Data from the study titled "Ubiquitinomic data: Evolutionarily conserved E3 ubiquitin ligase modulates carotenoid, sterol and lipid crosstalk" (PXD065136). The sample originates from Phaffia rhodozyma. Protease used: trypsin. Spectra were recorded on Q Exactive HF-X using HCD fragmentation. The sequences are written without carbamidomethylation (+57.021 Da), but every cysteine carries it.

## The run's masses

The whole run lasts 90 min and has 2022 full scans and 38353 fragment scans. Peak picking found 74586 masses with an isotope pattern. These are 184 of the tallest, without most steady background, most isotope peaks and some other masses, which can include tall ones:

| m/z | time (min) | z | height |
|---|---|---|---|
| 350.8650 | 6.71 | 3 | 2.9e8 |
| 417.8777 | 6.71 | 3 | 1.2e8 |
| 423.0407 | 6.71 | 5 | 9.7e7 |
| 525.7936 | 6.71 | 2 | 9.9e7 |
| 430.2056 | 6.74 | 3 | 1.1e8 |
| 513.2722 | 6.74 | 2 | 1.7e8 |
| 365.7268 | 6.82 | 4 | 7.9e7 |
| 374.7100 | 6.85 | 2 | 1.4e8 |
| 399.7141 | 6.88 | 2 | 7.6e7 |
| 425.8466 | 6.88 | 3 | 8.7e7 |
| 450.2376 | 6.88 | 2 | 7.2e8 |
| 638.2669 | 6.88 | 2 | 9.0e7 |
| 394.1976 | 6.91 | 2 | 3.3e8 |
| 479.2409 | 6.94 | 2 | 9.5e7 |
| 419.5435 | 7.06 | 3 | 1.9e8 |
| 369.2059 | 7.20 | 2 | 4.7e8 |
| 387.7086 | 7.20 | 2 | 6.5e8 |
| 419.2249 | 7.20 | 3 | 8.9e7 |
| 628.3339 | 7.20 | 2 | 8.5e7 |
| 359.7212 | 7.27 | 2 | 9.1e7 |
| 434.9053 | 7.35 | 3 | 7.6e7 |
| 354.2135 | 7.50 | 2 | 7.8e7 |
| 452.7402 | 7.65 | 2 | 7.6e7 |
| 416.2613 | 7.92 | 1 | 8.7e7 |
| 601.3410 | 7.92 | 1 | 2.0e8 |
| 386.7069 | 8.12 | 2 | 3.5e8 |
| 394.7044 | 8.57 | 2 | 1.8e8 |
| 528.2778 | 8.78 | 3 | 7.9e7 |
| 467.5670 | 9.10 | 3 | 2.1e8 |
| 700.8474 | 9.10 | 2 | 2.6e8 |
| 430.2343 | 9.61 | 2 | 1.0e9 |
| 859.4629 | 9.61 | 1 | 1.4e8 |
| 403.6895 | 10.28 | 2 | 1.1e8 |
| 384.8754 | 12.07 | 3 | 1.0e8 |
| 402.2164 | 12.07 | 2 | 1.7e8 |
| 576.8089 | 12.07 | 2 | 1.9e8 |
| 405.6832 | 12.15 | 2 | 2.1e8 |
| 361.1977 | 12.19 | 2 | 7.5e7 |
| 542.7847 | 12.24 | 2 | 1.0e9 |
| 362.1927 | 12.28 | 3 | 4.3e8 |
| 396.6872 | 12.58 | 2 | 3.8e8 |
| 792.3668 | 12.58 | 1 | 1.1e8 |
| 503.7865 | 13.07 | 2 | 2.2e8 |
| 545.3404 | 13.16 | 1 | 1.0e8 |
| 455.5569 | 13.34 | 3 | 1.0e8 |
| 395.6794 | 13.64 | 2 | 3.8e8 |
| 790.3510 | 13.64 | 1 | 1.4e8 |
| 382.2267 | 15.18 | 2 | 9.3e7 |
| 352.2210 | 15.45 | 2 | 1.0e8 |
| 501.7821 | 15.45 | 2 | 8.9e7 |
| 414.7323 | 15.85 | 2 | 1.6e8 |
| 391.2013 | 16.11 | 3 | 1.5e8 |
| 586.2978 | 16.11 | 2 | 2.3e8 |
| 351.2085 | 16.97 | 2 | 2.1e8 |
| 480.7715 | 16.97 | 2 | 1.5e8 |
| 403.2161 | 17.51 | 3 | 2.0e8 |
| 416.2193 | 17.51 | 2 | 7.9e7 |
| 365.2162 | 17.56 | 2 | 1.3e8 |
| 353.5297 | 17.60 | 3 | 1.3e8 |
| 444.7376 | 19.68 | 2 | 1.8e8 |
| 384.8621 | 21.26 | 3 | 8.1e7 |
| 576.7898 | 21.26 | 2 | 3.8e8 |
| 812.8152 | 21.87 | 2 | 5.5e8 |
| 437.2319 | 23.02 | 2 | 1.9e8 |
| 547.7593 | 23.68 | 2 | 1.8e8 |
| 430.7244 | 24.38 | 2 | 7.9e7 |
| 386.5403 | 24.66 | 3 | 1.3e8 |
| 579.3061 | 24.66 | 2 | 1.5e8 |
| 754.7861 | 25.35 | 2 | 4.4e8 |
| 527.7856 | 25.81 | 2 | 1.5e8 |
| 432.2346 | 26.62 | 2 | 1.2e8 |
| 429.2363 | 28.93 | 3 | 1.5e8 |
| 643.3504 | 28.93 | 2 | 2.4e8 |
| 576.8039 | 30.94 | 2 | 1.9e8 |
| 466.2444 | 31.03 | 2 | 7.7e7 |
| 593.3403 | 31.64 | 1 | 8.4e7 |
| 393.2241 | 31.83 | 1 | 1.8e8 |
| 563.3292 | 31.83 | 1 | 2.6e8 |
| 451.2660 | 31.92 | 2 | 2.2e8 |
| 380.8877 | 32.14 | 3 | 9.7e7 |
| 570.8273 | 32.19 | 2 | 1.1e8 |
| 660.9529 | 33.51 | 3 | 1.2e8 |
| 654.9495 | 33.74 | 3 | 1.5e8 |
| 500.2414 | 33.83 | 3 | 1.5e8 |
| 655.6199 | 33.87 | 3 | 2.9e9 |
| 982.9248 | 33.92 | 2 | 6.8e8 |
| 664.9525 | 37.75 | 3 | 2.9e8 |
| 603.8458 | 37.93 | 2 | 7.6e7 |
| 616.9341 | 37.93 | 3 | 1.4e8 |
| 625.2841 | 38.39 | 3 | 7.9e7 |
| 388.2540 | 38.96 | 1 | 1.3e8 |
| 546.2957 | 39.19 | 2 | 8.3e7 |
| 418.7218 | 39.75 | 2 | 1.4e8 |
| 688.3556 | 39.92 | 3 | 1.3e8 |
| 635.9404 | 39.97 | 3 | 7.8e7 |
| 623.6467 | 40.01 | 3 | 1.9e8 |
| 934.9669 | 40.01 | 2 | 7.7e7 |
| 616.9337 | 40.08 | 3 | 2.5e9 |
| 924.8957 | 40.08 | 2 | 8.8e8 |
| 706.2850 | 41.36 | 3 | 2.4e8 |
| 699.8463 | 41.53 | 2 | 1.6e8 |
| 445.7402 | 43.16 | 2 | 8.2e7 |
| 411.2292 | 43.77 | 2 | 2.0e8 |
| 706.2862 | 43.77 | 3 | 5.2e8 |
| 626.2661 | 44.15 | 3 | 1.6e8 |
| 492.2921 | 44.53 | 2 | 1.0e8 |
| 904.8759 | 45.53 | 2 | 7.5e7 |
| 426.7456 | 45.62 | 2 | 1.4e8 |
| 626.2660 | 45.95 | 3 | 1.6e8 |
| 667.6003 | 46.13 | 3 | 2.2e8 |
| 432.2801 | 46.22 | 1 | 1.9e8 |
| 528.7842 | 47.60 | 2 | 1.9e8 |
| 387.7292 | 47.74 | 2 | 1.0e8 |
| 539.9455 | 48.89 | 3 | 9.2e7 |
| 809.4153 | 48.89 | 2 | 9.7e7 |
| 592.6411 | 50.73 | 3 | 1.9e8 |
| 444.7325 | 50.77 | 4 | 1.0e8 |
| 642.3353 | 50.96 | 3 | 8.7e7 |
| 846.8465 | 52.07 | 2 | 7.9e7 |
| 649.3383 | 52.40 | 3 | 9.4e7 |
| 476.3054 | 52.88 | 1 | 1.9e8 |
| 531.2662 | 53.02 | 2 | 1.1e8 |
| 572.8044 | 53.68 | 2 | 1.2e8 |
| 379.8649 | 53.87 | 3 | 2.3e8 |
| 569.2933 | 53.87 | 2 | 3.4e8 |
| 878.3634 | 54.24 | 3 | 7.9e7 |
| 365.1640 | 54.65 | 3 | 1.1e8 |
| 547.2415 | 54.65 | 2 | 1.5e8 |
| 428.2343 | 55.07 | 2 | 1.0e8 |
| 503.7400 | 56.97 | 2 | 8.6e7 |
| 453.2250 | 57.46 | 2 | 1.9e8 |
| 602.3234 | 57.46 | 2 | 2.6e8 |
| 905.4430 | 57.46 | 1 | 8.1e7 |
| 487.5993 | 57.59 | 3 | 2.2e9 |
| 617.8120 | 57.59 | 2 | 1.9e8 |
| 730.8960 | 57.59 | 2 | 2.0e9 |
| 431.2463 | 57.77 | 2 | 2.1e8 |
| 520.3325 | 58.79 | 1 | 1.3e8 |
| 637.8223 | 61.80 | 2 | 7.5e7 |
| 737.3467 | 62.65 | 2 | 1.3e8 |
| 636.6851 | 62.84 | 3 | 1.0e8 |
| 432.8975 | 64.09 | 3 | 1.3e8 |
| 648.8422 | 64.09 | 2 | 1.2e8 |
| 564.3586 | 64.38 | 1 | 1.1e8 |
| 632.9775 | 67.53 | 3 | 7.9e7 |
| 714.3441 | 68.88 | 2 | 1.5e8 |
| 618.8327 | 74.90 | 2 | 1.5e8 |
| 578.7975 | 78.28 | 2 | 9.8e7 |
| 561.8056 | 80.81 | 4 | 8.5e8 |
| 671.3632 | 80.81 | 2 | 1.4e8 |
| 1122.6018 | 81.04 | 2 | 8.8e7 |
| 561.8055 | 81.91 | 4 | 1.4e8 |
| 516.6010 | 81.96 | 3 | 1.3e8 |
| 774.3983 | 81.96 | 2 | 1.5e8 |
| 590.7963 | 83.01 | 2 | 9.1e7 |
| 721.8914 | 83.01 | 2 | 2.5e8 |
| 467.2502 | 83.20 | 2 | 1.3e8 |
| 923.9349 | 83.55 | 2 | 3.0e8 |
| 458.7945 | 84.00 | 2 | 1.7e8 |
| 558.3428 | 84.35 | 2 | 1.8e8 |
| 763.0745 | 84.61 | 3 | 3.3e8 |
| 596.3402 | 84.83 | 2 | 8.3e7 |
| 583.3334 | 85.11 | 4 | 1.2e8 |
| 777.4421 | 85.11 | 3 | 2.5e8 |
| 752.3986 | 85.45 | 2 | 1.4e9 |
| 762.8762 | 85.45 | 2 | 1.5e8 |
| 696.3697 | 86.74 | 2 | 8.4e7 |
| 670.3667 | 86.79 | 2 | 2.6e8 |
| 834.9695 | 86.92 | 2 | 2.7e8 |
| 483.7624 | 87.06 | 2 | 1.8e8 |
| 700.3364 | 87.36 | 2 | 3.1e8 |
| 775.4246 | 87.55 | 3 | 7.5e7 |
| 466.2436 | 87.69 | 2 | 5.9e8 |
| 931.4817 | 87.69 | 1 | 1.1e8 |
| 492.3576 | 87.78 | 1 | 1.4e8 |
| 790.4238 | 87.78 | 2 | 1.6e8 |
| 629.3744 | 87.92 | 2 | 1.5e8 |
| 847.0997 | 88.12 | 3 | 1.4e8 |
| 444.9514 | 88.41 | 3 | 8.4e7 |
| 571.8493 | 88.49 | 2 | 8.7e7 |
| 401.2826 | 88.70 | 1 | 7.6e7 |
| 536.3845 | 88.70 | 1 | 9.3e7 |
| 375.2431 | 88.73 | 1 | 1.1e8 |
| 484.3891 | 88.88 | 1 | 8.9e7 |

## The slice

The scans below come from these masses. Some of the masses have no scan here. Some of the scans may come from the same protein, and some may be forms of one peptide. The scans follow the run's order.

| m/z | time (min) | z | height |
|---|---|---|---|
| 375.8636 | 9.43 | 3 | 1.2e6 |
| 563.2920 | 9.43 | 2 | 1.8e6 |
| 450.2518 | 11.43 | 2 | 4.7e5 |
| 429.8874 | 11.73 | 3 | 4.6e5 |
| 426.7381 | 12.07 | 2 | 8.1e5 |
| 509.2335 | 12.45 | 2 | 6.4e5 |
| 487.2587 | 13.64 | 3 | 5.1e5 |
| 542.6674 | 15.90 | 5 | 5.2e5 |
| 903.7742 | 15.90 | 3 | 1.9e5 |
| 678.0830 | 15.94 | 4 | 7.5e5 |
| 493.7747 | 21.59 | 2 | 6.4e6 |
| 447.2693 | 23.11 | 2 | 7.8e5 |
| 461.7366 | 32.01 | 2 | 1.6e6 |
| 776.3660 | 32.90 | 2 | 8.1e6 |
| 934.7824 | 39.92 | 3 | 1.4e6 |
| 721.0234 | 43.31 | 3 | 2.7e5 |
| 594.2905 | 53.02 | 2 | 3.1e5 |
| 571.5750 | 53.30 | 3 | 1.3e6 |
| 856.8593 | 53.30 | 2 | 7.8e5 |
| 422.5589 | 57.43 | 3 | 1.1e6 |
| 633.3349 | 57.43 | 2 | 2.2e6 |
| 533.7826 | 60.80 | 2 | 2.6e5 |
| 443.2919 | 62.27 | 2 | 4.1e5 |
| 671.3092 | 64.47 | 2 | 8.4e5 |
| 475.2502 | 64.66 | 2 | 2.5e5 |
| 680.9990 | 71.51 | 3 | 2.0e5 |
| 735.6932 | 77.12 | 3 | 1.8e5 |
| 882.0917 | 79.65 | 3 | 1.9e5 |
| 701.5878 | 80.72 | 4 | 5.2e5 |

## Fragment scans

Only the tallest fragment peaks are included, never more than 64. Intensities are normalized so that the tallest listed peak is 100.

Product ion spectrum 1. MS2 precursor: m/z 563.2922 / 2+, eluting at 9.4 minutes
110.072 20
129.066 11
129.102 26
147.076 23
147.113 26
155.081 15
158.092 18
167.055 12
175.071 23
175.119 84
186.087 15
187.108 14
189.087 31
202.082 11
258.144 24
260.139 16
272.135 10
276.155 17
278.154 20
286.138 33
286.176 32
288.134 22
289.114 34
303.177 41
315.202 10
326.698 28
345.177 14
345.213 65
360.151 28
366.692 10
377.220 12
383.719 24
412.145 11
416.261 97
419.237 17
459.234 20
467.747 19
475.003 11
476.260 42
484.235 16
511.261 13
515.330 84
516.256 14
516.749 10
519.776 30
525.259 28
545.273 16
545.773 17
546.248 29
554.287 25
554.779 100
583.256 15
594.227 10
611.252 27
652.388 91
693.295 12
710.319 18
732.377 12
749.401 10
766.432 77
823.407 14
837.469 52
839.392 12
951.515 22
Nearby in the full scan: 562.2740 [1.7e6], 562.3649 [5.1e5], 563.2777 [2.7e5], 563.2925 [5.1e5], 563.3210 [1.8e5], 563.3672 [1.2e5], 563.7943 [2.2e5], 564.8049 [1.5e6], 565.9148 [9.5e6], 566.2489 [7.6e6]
Marked peaks: y1 +R 175.119 | y2 +Q 303.177 | y3 +I 416.261 | y4 +V 515.330 | y5 +H 652.388 | y5++ 326.698 | y6 +N 766.432 | y6++ 383.719 | y7 +A 837.469 | y7++ 419.237 | y8 +N 951.515 | y8++ 476.260 | y9++ +S 519.776 | b2 +SS 175.071 | b3 +N 289.114 | b4 +A 360.151 | b6 +NH 611.252 | b7 +V 710.319 | b8 +I 823.407 | y1-NH3 158.092 | y6-NH3 749.401 | y8-NH3++ 467.747 | y9-NH3++ 511.261 | b6-NH3 594.227 | b7-NH3 693.295 | a2 147.076 | a6 583.256 | parent-H2O++ 554.287 | parent-NH3++ 554.779 | internal-NA 186.087 | internal-SN 202.082 | H immonium 110.072
Proposed peptide: SSNANHVIQR
Confidence in the match: confident, 99%
From: Translational repressor Pumilio/PUF3 and related RNA-binding proteins (Puf superfamily) (A0A0F7SWM9, Phaffia rhodozyma)

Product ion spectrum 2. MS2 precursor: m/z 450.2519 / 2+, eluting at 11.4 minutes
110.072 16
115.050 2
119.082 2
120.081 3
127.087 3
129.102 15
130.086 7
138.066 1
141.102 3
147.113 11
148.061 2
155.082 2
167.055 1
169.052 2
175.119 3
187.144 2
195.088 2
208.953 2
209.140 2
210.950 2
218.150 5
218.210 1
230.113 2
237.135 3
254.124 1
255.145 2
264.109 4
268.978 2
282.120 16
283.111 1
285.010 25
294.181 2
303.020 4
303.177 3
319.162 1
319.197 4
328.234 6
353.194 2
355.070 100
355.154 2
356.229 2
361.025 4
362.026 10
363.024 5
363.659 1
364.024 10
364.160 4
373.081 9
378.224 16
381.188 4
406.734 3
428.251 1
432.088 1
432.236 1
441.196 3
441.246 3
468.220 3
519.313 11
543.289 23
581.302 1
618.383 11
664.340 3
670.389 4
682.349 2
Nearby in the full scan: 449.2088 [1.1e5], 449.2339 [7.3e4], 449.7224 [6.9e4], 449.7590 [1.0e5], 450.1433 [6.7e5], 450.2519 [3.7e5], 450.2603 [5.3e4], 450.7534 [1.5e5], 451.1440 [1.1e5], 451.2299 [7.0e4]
Marked peaks: y1 +K 147.113 | y2 +A 218.150 | y3 +T 319.197 | y5 +SL 519.313 | y6 +V 618.383 | y7++ +H 378.224 | y8++ +G 406.734 | b3 +SGH 282.120 | b4 +V 381.188 | b5 +S 468.220 | b6 +L 581.302 | b7 +T 682.349 | y1-H2O 129.102 | y1-NH3 130.086 | b3-H2O 264.109 | b7-H2O 664.340 | a3 254.124 | a4 353.194 | parent-H2O++ 441.246 | H immonium 110.072
Proposed peptide: SGHVSLTAK
Confidence in the match: confident, 99%
From: Zinc finger, CCCH-type (A0A0F7SL18, Phaffia rhodozyma)

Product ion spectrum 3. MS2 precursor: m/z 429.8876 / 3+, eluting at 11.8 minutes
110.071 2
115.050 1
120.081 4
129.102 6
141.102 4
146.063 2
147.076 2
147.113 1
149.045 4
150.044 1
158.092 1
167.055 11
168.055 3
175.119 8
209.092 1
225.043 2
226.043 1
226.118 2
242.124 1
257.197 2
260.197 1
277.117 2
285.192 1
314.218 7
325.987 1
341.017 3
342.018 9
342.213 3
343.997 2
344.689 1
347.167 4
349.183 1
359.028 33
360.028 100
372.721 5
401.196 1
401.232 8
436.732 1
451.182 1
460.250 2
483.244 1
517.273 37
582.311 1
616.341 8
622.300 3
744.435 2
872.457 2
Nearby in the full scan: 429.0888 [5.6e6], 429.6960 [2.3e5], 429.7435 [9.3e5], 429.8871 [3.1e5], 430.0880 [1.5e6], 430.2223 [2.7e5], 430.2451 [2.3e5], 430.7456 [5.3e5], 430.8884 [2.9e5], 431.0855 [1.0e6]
Marked peaks: y1 +R 175.119 | y3 +SS 349.183 | y5++ +PK[GG] 344.689 | y7 +PS 872.457 | y7++ 436.732 | y1-NH3 158.092 | a1 146.063
Proposed peptide: [Acetyl]-MNKPSPK[GG]SSR
Confidence in the match: probable, 90%
From: Translational repressor Pumilio/PUF3 and related RNA-binding proteins (Puf superfamily) (A0A0F7SWM9, Phaffia rhodozyma)

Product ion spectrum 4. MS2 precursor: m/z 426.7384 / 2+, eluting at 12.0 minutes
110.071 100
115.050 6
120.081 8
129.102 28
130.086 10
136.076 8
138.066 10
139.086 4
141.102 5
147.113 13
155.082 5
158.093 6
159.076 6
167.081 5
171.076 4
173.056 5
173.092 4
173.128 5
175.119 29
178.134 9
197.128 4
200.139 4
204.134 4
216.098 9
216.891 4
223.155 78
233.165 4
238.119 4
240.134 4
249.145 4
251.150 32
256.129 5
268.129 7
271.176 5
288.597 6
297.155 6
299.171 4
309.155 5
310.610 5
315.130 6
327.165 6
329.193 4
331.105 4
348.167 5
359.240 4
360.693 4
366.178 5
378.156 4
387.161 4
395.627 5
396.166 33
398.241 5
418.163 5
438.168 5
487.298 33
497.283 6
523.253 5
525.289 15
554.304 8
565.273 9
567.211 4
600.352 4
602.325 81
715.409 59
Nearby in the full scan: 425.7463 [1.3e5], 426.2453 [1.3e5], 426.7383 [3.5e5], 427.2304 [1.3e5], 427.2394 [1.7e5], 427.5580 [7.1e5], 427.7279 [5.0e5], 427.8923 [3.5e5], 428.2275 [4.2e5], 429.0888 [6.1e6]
Marked peaks: y1 +R 175.119 | y3 +AI 359.240 | y4 +Q 487.298 | y5 +D 602.325 | y6 +I 715.409 | b2 +HI 251.150 | b3 +D 366.178 | b5 +QA 565.273 | y1-NH3 158.093 | y2-NH3 271.176 | b3-H2O 348.167 | a2 223.155 | internal-DQA 315.130 | H immonium 110.071
Proposed peptide: HIDQAIR
Confidence in the match: confident, 99%
From: Small ribosomal subunit protein mS41 (A0A0F7SSV7, Phaffia rhodozyma)

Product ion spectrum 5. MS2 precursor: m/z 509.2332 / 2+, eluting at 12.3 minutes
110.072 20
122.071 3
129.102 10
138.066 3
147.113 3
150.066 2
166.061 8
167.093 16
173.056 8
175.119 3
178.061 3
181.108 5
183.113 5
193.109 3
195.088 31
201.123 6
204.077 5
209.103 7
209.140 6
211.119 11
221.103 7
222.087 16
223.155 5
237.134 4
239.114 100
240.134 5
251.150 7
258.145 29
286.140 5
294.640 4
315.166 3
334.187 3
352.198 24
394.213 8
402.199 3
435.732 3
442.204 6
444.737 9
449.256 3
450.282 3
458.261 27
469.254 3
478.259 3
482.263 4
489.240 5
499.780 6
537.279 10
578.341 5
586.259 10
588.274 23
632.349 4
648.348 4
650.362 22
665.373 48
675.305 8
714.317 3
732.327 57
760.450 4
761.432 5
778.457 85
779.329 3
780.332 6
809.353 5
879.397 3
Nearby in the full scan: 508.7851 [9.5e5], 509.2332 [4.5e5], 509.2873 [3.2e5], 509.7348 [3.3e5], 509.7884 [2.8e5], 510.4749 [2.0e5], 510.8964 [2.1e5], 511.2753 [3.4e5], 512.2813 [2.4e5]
Marked peaks: none made
Proposed peptide: not identified

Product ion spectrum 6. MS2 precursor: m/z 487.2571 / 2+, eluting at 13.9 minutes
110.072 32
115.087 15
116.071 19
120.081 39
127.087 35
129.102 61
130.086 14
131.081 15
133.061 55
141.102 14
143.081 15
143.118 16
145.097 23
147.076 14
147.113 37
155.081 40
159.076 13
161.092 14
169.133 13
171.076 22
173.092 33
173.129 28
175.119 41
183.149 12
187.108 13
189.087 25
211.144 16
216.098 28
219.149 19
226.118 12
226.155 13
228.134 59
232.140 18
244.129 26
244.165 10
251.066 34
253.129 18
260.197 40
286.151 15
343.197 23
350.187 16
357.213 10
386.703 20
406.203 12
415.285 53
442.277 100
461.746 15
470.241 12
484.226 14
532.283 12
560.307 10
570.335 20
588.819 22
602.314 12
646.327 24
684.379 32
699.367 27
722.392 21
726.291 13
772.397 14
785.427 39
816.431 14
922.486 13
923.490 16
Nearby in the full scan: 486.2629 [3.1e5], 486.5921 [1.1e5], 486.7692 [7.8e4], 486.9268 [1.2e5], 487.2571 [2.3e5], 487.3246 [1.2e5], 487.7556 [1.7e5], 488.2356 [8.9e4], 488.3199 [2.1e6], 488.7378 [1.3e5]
Marked peaks: y1 +R 175.119 | y2 +G 232.140 | y4 +PL 442.277 | y5 +Q 570.335 | y6 +N 684.379 | y7 +T 785.427 | b2 +ST 189.087 | b2-H2O 171.076 | a2 161.092
Proposed peptide: STTNQPLGR
Confidence in the match: probable, 95%
From: Zinc finger, CCCH-type (A0A0F7SL18, Phaffia rhodozyma)

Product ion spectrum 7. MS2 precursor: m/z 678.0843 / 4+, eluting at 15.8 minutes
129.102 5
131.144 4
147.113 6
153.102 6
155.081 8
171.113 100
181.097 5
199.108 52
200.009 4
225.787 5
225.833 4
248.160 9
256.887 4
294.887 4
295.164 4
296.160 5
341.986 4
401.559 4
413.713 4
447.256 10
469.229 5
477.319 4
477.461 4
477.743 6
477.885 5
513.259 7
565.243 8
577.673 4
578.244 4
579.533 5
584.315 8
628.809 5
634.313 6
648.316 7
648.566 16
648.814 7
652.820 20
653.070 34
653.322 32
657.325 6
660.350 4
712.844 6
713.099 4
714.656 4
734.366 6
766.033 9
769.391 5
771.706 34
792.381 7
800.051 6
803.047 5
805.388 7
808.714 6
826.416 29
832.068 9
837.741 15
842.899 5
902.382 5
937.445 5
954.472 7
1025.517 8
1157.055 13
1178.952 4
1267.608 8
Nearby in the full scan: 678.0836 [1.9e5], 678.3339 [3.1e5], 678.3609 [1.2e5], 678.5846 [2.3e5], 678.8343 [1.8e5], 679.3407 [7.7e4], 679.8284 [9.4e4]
Marked peaks: y1 +K 147.113 | y2 +T 248.160 | y4 +AQ 447.256 | y5 +H 584.315 | y7 +GQ 769.391 | y8 +G 826.416 | y8++ 413.713 | y9 +Q 954.472 | y9++ 477.743 | y10 +A 1025.517 | y10++ 513.259 | y13 +GGQ 1267.608 | y13++ 634.313 | y15++ +SI 734.366 | y23++ 1157.055 | y23+++ 771.706 | y25+++ +PT 837.741 | y26++++ +P 652.820 | b2 +TP 199.108 | b3 +P 296.160 | b8 805.388 | b17++ 842.899 | y1-H2O 129.102 | y9-NH3 937.445 | y9-NH3++ 469.229 | b2-H2O 181.097 | b14-H2O++ 712.844 | a2 171.113 | y26++++ isotope 653.070 | y26++++ 2nd isotope 653.322
Proposed peptide: TPPTPSSHAHTQSIGGQAQGGQHAQTK
Confidence in the match: confident, 99%
From: Translational repressor Pumilio/PUF3 and related RNA-binding proteins (Puf superfamily) (A0A0F7SWM9, Phaffia rhodozyma)

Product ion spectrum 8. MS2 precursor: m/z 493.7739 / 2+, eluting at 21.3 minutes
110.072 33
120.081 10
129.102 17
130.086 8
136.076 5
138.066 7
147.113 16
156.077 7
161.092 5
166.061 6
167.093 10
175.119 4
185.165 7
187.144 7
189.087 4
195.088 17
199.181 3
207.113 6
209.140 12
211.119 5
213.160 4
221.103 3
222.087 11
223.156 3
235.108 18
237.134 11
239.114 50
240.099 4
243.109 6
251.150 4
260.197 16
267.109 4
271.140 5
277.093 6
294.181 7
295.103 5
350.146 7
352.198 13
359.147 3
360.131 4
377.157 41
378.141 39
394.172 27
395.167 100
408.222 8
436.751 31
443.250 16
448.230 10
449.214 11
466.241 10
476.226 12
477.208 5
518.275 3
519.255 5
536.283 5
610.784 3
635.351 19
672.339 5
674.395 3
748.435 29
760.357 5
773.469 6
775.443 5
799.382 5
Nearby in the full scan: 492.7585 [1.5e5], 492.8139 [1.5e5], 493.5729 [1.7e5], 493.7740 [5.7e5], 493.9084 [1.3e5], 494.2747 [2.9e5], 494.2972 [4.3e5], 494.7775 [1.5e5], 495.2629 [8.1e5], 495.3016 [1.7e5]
Marked peaks: y1 +K 147.113 | y2 +F 294.181 | y3 +N 408.222 | y4 +Q 536.283 | y5 +V 635.351 | y6 +I 748.435 | y7++ +H 443.250 | b2 +TH 239.114 | b3 +I 352.198 | y1-H2O 129.102 | y1-NH3 130.086 | y4-H2O 518.275 | y4-NH3 519.255 | b2-H2O 221.103 | a2 211.119 | H immonium 110.072 | F immonium 120.081
Proposed peptide: THIVQNFK
Confidence in the match: confident, 99%
From: Translational repressor Pumilio/PUF3 and related RNA-binding proteins (Puf superfamily) (A0A0F7SWM9, Phaffia rhodozyma)

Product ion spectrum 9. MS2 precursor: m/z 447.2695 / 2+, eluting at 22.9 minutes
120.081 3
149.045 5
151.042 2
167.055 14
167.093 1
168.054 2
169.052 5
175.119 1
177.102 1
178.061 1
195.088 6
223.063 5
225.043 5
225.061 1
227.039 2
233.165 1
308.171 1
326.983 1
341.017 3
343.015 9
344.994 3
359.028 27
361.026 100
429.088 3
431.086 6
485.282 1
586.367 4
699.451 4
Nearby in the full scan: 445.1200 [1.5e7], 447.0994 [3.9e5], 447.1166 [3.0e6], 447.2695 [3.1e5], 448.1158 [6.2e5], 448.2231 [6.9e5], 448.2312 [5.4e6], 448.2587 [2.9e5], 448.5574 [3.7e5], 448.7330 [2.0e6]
Marked peaks: y1 +R 175.119 | y5 586.367 | y6 +I 699.451 | b2 +GH 195.088 | b3 +I 308.171 | a2 167.093
Proposed peptide: GHIVQLAR
Confidence in the match: probable, 90%
From: Translational repressor Pumilio/PUF3 and related RNA-binding proteins (Puf superfamily) (A0A0F7SWM9, Phaffia rhodozyma)

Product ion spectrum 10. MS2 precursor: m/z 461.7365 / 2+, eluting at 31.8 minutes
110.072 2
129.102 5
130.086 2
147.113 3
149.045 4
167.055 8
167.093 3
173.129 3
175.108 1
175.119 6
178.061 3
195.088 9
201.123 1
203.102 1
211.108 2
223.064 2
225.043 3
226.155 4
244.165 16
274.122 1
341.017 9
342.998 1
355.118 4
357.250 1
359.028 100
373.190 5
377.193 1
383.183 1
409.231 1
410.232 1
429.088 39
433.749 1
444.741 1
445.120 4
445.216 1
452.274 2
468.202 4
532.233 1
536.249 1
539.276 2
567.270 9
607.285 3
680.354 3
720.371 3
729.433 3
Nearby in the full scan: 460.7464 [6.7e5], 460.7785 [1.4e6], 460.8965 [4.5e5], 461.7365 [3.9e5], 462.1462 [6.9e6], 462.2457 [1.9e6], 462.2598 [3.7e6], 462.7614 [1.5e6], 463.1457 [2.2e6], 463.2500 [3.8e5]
Marked peaks: y1 +R 175.119 | y4 +ETM 536.249 | y5 +A 607.285 | y6 +L 720.371 | b2 +TT 203.102 | a2 175.108
Proposed peptide: TTLAETMR
Confidence in the match: probable, 90%
From: Translational repressor Pumilio/PUF3 and related RNA-binding proteins (Puf superfamily) (A0A0F7SWM9, Phaffia rhodozyma)
Further peaks fit a co-eluting peptide: GHCLVIPK [z=2] - y1 147.113 | b2 195.088 | y2 244.165 | b3 355.118 | y3 357.250 | b4 468.202 | b5 567.270 | b6 680.354 | y6 729.433

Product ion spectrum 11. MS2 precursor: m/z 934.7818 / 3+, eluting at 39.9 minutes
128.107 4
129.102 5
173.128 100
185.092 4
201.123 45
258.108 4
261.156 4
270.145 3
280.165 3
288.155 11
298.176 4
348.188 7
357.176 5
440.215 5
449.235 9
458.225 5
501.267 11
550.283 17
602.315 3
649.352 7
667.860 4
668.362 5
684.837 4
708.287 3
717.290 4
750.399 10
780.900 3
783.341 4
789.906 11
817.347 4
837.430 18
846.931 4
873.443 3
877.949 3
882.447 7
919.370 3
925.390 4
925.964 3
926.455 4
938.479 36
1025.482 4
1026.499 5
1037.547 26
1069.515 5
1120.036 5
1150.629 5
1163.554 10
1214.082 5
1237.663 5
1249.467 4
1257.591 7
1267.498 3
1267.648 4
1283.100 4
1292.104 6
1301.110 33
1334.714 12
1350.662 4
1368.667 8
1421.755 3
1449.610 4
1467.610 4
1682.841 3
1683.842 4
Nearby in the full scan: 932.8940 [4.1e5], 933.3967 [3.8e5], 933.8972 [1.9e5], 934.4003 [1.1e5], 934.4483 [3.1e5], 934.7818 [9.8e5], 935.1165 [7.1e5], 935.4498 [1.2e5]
Marked peaks: y2 +NK 261.156 | y3 +S 348.188 | y4 +T 449.235 | y5 +T 550.283 | y6 +V 649.352 | y7 +T 750.399 | y8 +S 837.430 | y9 +T 938.479 | y10 +V 1037.547 | y11 +I 1150.629 | y12 +S 1237.663 | y13 +P 1334.714 | y13++ 667.860 | y14 +S 1421.755 | y17 +SSS 1682.841 | y22++ 1069.515 | y23++ +T 1120.036 | y24++ +S 1163.554 | y25++ +T 1214.082 | y26++ +S 1257.591 | y27++ +S 1301.110 | b2 +TV 201.123 | b3 +S 288.155 | b16 1467.610 | y1-H2O 129.102 | y27-H2O++ 1292.104 | b3-H2O 270.145 | b4-H2O 357.176 | b5-H2O 458.225 | b16-H2O 1449.610 | b18-H2O++ 817.347 | a2 173.128 | internal-SP 185.092 | internal-PSI-H2O 280.165 | internal-PSI 298.176 | y13++ isotope 668.362 | y17 isotope 1683.842
Proposed peptide: TVSSTSTSSSGHSSSSPSIVTSTVTTSNK with an M+1 precursor
Confidence in the match: confident, 99%
From: Zinc finger, CCCH-type (A0A0F7SL18, Phaffia rhodozyma)

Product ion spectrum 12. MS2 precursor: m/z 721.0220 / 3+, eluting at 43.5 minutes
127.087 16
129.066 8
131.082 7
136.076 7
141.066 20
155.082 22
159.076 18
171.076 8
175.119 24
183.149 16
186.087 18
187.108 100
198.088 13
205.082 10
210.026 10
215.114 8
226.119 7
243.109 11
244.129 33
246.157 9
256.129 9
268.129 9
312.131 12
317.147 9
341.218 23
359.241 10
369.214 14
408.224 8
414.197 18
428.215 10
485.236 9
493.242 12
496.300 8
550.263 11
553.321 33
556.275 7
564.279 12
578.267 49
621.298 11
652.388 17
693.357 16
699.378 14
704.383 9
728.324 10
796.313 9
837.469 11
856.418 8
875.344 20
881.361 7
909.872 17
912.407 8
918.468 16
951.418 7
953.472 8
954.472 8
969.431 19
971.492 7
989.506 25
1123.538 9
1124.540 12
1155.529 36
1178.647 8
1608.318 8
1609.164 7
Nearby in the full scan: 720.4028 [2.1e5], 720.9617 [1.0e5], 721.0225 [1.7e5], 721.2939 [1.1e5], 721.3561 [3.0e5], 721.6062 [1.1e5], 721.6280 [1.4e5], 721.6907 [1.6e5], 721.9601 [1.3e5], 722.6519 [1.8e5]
Marked peaks: none made
Proposed peptide: unidentified

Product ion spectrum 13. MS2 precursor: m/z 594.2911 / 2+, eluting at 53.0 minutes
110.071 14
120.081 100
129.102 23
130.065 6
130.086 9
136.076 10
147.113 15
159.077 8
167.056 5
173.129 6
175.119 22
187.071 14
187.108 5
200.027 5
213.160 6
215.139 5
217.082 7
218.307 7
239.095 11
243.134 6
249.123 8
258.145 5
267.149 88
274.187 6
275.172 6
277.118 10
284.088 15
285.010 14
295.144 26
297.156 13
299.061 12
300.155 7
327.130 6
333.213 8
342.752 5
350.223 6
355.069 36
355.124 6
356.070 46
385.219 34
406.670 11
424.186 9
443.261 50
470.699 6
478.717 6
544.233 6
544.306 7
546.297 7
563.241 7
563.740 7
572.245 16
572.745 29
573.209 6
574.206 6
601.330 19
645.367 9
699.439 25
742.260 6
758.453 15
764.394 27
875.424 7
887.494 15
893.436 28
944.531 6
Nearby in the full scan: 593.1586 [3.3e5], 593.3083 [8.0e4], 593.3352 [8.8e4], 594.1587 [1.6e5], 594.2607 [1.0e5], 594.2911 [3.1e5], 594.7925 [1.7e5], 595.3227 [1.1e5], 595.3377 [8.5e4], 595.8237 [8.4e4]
Marked peaks: y1 +K 147.113 | y2 +Q 275.172 | y4 +PA 443.261 | y5 +T 544.306 | y6 +G 601.330 | y7 +Y 764.394 | y8 +E 893.436 | b2 +FF 295.144 | b3 +E 424.186 | y1-H2O 129.102 | y1-NH3 130.086 | y2-NH3 258.145 | y8-H2O 875.424 | a2 267.149 | internal-GT 159.077 | internal-FE-CO 249.123 | internal-FE 277.118 | internal-PAQ 297.156 | F immonium 120.081 | Y immonium 136.076
Proposed peptide: FFEYGTPAQK
Confidence in the match: confident, 99%
From: Translational repressor Pumilio/PUF3 and related RNA-binding proteins (Puf superfamily) (A0A0F7SWM9, Phaffia rhodozyma)

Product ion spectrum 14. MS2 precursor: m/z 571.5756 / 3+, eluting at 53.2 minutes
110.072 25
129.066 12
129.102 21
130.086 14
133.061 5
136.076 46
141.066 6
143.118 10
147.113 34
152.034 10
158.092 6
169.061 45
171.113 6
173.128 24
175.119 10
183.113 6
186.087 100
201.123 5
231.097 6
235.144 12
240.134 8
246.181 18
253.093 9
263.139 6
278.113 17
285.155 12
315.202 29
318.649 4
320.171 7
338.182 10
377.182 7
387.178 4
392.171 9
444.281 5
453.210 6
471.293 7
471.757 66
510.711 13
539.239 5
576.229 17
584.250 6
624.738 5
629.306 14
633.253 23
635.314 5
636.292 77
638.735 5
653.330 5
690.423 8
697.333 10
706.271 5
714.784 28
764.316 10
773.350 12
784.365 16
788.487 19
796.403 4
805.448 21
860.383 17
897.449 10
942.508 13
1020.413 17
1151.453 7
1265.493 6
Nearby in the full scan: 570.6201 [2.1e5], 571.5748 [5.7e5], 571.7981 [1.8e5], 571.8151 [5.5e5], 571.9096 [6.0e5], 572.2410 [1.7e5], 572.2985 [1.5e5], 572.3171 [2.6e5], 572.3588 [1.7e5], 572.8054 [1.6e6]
Marked peaks: y1 +R 175.119 | y3 +GC 392.171 | y4 +F 539.239 | y5 +P 636.292 | y5++ 318.649 | y6 +H 773.350 | y6++ 387.178 | y7 +S 860.383 | y8 +C 1020.413 | y8++ 510.711 | y9 +M 1151.453 | y9++ 576.229 | y10 +N 1265.493 | y10++ 633.253 | y11++ +Y 714.784 | y12++ +V 764.316 | b2 +GQ 186.087 | b3 +V 285.155 | y10-NH3++ 624.738 | y11-NH3++ 706.271 | b2-NH3 169.061 | a2 158.092 | internal-VY-CO 235.144 | internal-VY 263.139 | internal-YN 278.113 | internal-VYN 377.182 | H immonium 110.072 | Y immonium 136.076
Proposed peptide: GQVYNMCSHPFGCR
Confidence in the match: confident, 99%
From: Translational repressor Pumilio/PUF3 and related RNA-binding proteins (Puf superfamily) (A0A0F7SWM9, Phaffia rhodozyma)
Further peaks fit a co-eluting peptide: SLHDSIMIVK [z=2] - y1 147.113 | b2 201.123 | y2 246.181 | b3 338.182 | b4 453.210 | y6 690.423 | b7 784.365 | y7 805.448 | b8 897.449 | y8 942.508

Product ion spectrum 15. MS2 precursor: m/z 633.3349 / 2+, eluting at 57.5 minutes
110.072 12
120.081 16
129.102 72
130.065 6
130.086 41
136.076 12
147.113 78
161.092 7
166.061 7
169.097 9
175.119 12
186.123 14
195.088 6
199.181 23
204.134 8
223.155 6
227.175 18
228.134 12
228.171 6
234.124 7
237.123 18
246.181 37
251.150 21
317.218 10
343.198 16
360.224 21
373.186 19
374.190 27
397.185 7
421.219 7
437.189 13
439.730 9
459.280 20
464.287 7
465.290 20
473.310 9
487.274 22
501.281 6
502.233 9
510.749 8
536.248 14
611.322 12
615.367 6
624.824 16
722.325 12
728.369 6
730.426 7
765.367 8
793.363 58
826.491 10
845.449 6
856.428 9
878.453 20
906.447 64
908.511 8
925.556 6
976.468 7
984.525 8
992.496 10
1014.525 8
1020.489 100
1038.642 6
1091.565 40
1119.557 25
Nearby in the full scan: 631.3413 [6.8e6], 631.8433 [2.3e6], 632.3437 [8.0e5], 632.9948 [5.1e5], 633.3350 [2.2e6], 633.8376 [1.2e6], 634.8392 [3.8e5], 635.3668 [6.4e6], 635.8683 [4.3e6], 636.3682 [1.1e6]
Marked peaks: y1 +K 147.113 | y2 +V 246.181 | y3 +N 360.224 | y4 +L 473.310 | y6 +WA 730.426 | y7 +D 845.449 | y8++ +R 501.281 | b3 +TYR 421.219 | b4 +D 536.248 | b5 +W 722.325 | b6 +A 793.363 | b6++ 397.185 | b7 +L 906.447 | b8 +N 1020.489 | b8++ 510.749 | b9 +V 1119.557 | y1-H2O 129.102 | y1-NH3 130.086 | y2-H2O 228.171 | y3-NH3 343.198 | y8-NH3 984.525 | b8-NH3++ 502.233 | a2 237.123 | a6 765.367 | a7 878.453 | a8 992.496 | a9 1091.565 | parent-NH3++ 624.824 | internal-LN 228.134 | Y immonium 136.076
Proposed peptide: TYRDWALNVK
Confidence in the match: confident, 99%
From: sphinganine-1-phosphate aldolase (A0A0F7SN48, Phaffia rhodozyma)

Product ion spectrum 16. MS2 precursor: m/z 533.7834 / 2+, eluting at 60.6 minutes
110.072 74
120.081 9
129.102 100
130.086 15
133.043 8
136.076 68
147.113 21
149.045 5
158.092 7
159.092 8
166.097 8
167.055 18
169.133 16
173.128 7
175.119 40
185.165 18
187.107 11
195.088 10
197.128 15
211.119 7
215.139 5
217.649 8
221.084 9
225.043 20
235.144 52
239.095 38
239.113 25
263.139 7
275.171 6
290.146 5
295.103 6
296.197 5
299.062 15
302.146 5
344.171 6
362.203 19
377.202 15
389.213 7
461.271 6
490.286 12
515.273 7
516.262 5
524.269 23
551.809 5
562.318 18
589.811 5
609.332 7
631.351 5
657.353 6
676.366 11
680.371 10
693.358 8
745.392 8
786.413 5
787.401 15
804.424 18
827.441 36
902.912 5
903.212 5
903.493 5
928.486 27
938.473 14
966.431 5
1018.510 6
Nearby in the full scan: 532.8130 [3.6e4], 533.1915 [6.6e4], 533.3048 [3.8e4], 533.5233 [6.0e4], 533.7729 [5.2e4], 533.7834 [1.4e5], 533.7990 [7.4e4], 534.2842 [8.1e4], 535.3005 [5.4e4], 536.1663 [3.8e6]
Marked peaks: y1 +K 147.113 | y3 +TE 377.202 | y4 +I 490.286 | y5 +W 676.366 | y6 +Q 804.424 | y7 +V 903.493 | b2 +YV 263.139 | y1-H2O 129.102 | y1-NH3 130.086 | y6-H2O 786.413 | y6-NH3 787.401 | a2 235.144 | Y immonium 136.076 | W immonium 159.092
Proposed peptide: YVQWITEK
Confidence in the match: confident, 99%
From: Small ribosomal subunit protein mS41 (A0A0F7SSV7, Phaffia rhodozyma)

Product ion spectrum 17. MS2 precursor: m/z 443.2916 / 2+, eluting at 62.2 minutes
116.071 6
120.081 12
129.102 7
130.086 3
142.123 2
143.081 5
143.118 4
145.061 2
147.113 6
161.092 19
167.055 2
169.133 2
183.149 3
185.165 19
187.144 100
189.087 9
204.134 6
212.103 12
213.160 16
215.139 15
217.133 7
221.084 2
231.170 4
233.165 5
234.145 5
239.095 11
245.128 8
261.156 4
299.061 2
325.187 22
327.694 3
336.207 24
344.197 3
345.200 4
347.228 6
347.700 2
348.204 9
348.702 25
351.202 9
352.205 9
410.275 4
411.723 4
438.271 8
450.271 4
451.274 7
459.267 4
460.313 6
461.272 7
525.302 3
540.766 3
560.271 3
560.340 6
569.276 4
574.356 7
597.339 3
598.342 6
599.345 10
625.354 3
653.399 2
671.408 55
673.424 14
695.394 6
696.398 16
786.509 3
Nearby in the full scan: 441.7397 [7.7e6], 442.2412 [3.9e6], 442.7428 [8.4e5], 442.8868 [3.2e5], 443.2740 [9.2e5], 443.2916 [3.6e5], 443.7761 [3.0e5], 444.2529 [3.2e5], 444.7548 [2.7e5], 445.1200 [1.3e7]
Marked peaks: y1 +K 147.113 | y2 +G 204.134 | y3 +G 261.156 | y5 +LS 461.272 | y6 +V 560.340 | y7 +L 673.424 | y8 +L 786.509 | b2 +VL 213.160 | y1-H2O 129.102 | y1-NH3 130.086 | a2 185.165
Proposed peptide: VLLVLSGGK
Confidence in the match: probable, 90%
From: Phox/Bem1p (A0A0F7SX93, Phaffia rhodozyma)
Further peaks fit a co-eluting peptide: TLPNLLSK [z=2] - b2 215.139 | y2 234.145 | y3 347.228 | y4 460.313 | y5 574.356 | y6 671.408

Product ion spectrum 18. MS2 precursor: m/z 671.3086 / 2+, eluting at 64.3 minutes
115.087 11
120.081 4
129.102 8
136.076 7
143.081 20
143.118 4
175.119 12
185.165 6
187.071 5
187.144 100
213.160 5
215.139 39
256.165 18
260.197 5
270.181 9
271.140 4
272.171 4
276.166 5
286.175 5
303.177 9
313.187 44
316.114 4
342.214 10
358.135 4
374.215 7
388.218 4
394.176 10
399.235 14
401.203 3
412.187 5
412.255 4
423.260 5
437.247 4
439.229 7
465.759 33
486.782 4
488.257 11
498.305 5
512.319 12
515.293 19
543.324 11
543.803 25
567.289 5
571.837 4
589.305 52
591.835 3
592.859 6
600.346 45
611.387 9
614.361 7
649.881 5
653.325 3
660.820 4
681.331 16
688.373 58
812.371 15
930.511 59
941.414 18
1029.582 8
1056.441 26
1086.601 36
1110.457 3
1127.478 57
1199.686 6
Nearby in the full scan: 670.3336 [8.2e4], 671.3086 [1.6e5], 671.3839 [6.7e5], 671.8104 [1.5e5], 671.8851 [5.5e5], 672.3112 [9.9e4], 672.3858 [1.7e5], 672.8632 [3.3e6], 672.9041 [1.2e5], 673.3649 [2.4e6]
Marked peaks: y1 +R 175.119 | y2 +T 276.166 | y3 +Y 439.229 | y4 +Q 567.289 | y5 +N 681.331 | y6 +M 812.371 | y7 +E 941.414 | y8 +D 1056.441 | y9 +A 1127.478 | b2 +TL 215.139 | b3 +A 286.175 | b4 +D 401.203 | y9-NH3 1110.457 | a2 187.144 | internal-ADE 316.114 | Y immonium 136.076
Proposed peptide: TLADEMNQYTR
Confidence in the match: confident, 99%
From: Translational repressor Pumilio/PUF3 and related RNA-binding proteins (Puf superfamily) (A0A0F7SWM9, Phaffia rhodozyma)

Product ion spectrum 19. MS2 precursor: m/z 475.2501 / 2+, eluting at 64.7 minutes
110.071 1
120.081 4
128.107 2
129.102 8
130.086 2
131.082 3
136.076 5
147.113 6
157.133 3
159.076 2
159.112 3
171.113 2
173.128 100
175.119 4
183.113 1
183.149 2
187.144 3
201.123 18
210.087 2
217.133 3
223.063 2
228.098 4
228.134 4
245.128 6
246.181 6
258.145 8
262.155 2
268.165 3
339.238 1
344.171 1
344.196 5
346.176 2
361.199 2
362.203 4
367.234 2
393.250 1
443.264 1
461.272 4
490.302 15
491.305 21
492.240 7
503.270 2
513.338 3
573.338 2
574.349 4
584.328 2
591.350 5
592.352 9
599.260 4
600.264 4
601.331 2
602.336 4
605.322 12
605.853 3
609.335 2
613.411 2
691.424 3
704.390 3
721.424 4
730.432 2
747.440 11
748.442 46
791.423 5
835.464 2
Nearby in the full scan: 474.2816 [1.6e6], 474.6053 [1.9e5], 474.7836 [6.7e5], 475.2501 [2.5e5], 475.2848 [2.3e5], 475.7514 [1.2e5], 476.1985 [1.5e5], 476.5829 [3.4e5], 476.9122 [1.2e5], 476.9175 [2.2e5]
Marked peaks: y1 +R 175.119 | y2 +W 361.199 | y3 +M 492.240 | y4 +I 605.322 | y5 +V 704.390 | y6 +S 791.423 | b2 +GT 159.076 | y2-NH3 344.171 | b3-H2O 228.098 | a2 131.082
Proposed peptide: GTSVIMWR
Confidence in the match: probable, 90%
From: sphinganine-1-phosphate aldolase (A0A0F7SN48, Phaffia rhodozyma)
Further peaks fit a co-eluting peptide: SLGVTPFVK [z=2] - y1 147.113 | b2 201.123 | y2 246.181 | b3 258.145 | y3 393.250 | y4 490.302 | y5 591.350 | y7 747.440

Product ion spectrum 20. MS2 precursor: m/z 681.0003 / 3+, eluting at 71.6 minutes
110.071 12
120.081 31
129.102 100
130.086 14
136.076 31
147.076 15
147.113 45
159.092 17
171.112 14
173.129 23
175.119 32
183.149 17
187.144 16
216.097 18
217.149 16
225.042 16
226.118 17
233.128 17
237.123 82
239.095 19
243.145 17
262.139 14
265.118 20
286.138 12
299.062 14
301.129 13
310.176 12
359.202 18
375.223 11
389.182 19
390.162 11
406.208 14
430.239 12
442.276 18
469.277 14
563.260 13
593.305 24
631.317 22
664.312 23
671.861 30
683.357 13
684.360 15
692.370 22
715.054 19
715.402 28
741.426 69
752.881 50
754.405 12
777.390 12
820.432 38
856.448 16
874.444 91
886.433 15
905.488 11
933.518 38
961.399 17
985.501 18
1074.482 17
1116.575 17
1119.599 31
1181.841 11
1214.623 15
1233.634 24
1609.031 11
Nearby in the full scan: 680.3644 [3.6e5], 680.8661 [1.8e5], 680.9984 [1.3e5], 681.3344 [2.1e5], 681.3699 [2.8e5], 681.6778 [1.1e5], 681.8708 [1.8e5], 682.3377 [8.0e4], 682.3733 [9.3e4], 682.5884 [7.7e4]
Marked peaks: y1 +R 175.119 | y4 +CLD 563.260 | y5 +T 664.312 | y6 +L 777.390 | y7 +P 874.444 | y8 +K[GG] 1116.575 | y11++ +PYQ 752.881 | b4 390.162 | a2 147.076 | internal-PYQ 389.182 | internal-PYQK[GG] 631.317 | F immonium 120.081 | Y immonium 136.076
Proposed peptide: SSQSFPYQK[GG]PLTCLDR
Confidence in the match: confident, 99%
From: Translational repressor Pumilio/PUF3 and related RNA-binding proteins (Puf superfamily) (A0A0F7SWM9, Phaffia rhodozyma)
Further peaks fit a co-eluting peptide: KNWLQVYAPSR [z=2] - b2 243.145 | y3 359.202 | y4 430.239 | y5 593.305 | y6 692.370 | y7 820.432 | y8 933.518 | y9 1119.599 | y10 1233.634

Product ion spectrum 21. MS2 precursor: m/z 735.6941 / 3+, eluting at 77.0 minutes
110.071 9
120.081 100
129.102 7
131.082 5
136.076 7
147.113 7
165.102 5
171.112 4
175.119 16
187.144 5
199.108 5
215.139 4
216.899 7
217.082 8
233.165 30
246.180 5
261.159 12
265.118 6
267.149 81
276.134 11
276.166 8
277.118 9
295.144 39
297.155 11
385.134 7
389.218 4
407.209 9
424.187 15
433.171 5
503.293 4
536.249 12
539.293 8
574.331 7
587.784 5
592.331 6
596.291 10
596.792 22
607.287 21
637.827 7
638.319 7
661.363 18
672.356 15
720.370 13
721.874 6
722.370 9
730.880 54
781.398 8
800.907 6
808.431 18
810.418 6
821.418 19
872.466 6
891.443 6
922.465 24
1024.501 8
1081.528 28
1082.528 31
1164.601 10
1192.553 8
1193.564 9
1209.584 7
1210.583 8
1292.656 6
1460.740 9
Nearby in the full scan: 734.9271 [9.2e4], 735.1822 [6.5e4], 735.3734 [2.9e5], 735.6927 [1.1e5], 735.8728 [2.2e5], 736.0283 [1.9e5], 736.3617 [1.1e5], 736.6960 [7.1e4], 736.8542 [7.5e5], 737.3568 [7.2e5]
Relative to scan 13, this peptide measures about 1017.49 Da heavier. Shared peaks include that scan's b2 and b3. Moved by the same mass: scan 13's y1 to 1164.601 (y9 here), y2 to 1292.656 (y10 here), y4 to 1460.740 (y12 here).
Marked peaks: y1 +R 175.119 | y3 +TM 407.209 | y4 +E 536.249 | y5 +A 607.287 | y6 +L 720.370 | y7 +T 821.418 | y8 +T 922.465 | y9 +K[GG] 1164.601 | y10 +Q 1292.656 | y12 +PA 1460.740 | y12++ 730.880 | y13++ +T 781.398 | y15++ +YG 891.443 | b2 +FF 295.144 | b3 +E 424.187 | y10-H2O++ 637.827 | y10-NH3++ 638.319 | y12-H2O++ 721.874 | y12-NH3++ 722.370 | y14-H2O++ 800.907 | a2 267.149 | internal-TP-CO 171.112 | internal-TL-CO 187.144 | internal-TP 199.108 | internal-TL 215.139 | internal-FE 277.118 | internal-PAQ 297.155 | internal-AETM 433.171 | internal-PAQK[GG] 539.293 | F immonium 120.081 | Y immonium 136.076
Proposed peptide: FFEYGTPAQK[GG]TTLAETMR
Confidence in the match: confident, 99%
From: Translational repressor Pumilio/PUF3 and related RNA-binding proteins (Puf superfamily) (A0A0F7SWM9, Phaffia rhodozyma)

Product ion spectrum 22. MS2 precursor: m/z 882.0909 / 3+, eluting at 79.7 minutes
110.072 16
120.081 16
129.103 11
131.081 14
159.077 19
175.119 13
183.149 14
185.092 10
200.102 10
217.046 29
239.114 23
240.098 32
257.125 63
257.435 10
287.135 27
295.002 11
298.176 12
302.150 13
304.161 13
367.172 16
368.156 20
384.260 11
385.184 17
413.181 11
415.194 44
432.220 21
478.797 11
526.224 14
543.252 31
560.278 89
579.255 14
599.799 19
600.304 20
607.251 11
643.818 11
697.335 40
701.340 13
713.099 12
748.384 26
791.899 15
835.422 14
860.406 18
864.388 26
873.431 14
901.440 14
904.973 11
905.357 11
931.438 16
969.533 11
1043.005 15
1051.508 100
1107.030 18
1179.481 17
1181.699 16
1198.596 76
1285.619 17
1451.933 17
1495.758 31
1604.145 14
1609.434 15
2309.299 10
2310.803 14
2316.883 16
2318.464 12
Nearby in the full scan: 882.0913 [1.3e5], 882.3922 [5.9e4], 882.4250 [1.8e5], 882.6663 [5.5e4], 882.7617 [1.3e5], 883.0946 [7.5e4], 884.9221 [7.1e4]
Marked peaks: y1 +R 175.119 | y5 560.278 | y7 +YH 860.406 | y8 +A 931.438 | y11 +PGL 1198.596 | y11++ 599.799 | y12 +S 1285.619 | y14 +PL 1495.758 | y14++ 748.384 | y15++ +S 791.899 | y16++ +S 835.422 | y20++ 1051.508 | b2 +SA 159.077 | b3 +Q 287.135 | b4 +Q 415.194 | b5 +Q 543.252 | b7 +PG 697.335 | b20++ 1043.005 | y21-NH3++ 1107.030 | b5-NH3 526.224 | a2 131.081 | internal-SP 185.092 | internal-AQ 200.102 | internal-QQ 257.125 | internal-SPL 298.176 | internal-PGF 302.150 | internal-QQQ 385.184 | internal-PGFMSS 607.251 | H immonium 110.072 | F immonium 120.081 | y11++ isotope 600.304
Proposed peptide: SAQQQPGFMSSPLSPGLAYHPSNSR
Confidence in the match: confident, 99%
From: Translational repressor Pumilio/PUF3 and related RNA-binding proteins (Puf superfamily) (A0A0F7SWM9, Phaffia rhodozyma)

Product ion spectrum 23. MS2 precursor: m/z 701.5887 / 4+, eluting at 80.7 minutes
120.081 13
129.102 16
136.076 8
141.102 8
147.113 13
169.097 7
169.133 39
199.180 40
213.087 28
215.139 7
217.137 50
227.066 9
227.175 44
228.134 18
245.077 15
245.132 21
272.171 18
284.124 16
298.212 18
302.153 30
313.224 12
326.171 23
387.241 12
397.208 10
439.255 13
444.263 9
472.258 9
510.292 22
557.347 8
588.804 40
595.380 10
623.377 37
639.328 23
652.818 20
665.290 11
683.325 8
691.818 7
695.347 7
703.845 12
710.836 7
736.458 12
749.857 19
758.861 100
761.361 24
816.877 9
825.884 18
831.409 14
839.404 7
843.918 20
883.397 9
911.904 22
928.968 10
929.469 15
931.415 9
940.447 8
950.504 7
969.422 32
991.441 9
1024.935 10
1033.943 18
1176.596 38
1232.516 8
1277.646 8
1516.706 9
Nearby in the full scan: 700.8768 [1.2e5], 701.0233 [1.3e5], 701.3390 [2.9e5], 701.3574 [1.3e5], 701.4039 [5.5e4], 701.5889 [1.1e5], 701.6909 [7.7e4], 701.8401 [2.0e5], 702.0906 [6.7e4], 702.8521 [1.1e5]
Marked peaks: y1 +K 147.113 | y6 950.504 | y8 +PE 1176.596 | y8++ 588.804 | y9 +T 1277.646 | y9++ 639.328 | y10++ +E 703.845 | y11++ +D 761.361 | y12++ +E 825.884 | y13++ +D 883.397 | y14++ +G 911.904 | y15++ +D 969.422 | y16++ +E 1033.943 | b2 +LL 227.175 | b3 +A 298.212 | b5 +PD 510.292 | b6 +L 623.377 | b7 +L 736.458 | y1-H2O 129.102 | y12-H2O++ 816.877 | y16-H2O++ 1024.935 | a2 199.180 | a6 595.380 | internal-AP-CO 141.102 | internal-AP 169.097 | internal-PD 213.087 | internal-ED-H2O 227.066 | internal-ED 245.077 | internal-APD 284.124 | internal-PDL 326.171 | internal-LAPD 397.208 | internal-PDLL 439.255 | internal-PDLLED 683.325 | F immonium 120.081
Proposed peptide: LLAPDLLEDGDEDETPEEK[GG]EFRK with an M+1 precursor
Confidence in the match: confident, 99%
From: Sucrose transporter and related proteins (A0A0F7SLC2, Phaffia rhodozyma)

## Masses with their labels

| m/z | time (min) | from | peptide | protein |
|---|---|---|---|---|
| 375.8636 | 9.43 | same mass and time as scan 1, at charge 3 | SSNANHVIQR | Translational repressor Pumilio/PUF3 and related RNA-binding proteins (Puf superfamily) (A0A0F7SWM9) |
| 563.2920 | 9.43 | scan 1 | SSNANHVIQR | Translational repressor Pumilio/PUF3 and related RNA-binding proteins (Puf superfamily) (A0A0F7SWM9) |
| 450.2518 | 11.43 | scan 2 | SGHVSLTAK | Zinc finger, CCCH-type (A0A0F7SL18) |
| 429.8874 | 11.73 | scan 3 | [Acetyl]-MNKPSPK[GG]SSR | Translational repressor Pumilio/PUF3 and related RNA-binding proteins (Puf superfamily) (A0A0F7SWM9) |
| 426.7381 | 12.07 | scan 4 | HIDQAIR | Small ribosomal subunit protein mS41 (A0A0F7SSV7) |
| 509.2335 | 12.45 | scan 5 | not assigned | - |
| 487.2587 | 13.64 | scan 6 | STTNQPLGR | Zinc finger, CCCH-type (A0A0F7SL18) |
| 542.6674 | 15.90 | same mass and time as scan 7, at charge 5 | TPPTPSSHAHTQSIGGQAQGGQHAQTK | Translational repressor Pumilio/PUF3 and related RNA-binding proteins (Puf superfamily) (A0A0F7SWM9) |
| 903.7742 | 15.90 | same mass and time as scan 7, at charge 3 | TPPTPSSHAHTQSIGGQAQGGQHAQTK | Translational repressor Pumilio/PUF3 and related RNA-binding proteins (Puf superfamily) (A0A0F7SWM9) |
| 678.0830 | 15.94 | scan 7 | TPPTPSSHAHTQSIGGQAQGGQHAQTK | Translational repressor Pumilio/PUF3 and related RNA-binding proteins (Puf superfamily) (A0A0F7SWM9) |
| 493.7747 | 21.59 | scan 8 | THIVQNFK | Translational repressor Pumilio/PUF3 and related RNA-binding proteins (Puf superfamily) (A0A0F7SWM9) |
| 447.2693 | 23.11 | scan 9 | GHIVQLAR | Translational repressor Pumilio/PUF3 and related RNA-binding proteins (Puf superfamily) (A0A0F7SWM9) |
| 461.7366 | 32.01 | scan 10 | TTLAETMR | Translational repressor Pumilio/PUF3 and related RNA-binding proteins (Puf superfamily) (A0A0F7SWM9) |
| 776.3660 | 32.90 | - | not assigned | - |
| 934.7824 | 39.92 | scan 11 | TVSSTSTSSSGHSSSSPSIVTSTVTTSNK with an M+1 precursor | Zinc finger, CCCH-type (A0A0F7SL18) |
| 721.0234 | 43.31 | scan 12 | not assigned | - |
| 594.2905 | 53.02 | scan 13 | FFEYGTPAQK | Translational repressor Pumilio/PUF3 and related RNA-binding proteins (Puf superfamily) (A0A0F7SWM9) |
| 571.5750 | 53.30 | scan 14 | GQVYNMCSHPFGCR | Translational repressor Pumilio/PUF3 and related RNA-binding proteins (Puf superfamily) (A0A0F7SWM9) |
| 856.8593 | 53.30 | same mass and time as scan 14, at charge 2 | GQVYNMCSHPFGCR | Translational repressor Pumilio/PUF3 and related RNA-binding proteins (Puf superfamily) (A0A0F7SWM9) |
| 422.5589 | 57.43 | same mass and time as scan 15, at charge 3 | TYRDWALNVK | sphinganine-1-phosphate aldolase (A0A0F7SN48) |
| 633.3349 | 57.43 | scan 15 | TYRDWALNVK | sphinganine-1-phosphate aldolase (A0A0F7SN48) |
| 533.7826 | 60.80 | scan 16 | YVQWITEK | Small ribosomal subunit protein mS41 (A0A0F7SSV7) |
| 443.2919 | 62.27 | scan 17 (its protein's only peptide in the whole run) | VLLVLSGGK | Phox/Bem1p (A0A0F7SX93) (rests on one peptide) |
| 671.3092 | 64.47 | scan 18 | TLADEMNQYTR | Translational repressor Pumilio/PUF3 and related RNA-binding proteins (Puf superfamily) (A0A0F7SWM9) |
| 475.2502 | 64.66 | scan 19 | GTSVIMWR | sphinganine-1-phosphate aldolase (A0A0F7SN48) |
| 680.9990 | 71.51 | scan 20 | SSQSFPYQK[GG]PLTCLDR | Translational repressor Pumilio/PUF3 and related RNA-binding proteins (Puf superfamily) (A0A0F7SWM9) |
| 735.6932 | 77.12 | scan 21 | FFEYGTPAQK[GG]TTLAETMR | Translational repressor Pumilio/PUF3 and related RNA-binding proteins (Puf superfamily) (A0A0F7SWM9) |
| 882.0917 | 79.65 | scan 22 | SAQQQPGFMSSPLSPGLAYHPSNSR | Translational repressor Pumilio/PUF3 and related RNA-binding proteins (Puf superfamily) (A0A0F7SWM9) |
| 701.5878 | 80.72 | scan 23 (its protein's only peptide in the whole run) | LLAPDLLEDGDEDETPEEK[GG]EFRK with an M+1 precursor | Sucrose transporter and related proteins (A0A0F7SLC2) (rests on one peptide) |

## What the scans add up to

- Scans 1, 3, 7, 8, 9, 10, 13, 14, 18, 20, 21 and 22: 12 peptides of Translational repressor Pumilio/PUF3 and related RNA-binding proteins (Puf superfamily) (A0A0F7SWM9, Phaffia rhodozyma). These scans cover residues 1-10, 278-302, 378-404, 483-500, 545-554, 571-584, 600-610, 635-650 and 727-742 of its 808 residues.
- Scans 2, 6 and 11: 3 peptides of Zinc finger, CCCH-type (A0A0F7SL18, Phaffia rhodozyma). These scans cover residues 239-267, 409-417 and 448-456 of its 589 residues.
- Scans 4 and 16: 2 peptides of Small ribosomal subunit protein mS41 (A0A0F7SSV7, Phaffia rhodozyma). These scans cover residues 40-46 and 116-123 of its 184 residues.
- Scans 15 and 19: 2 peptides of sphinganine-1-phosphate aldolase (A0A0F7SN48, Phaffia rhodozyma). These scans cover residues 210-219 and 351-358 of its 546 residues.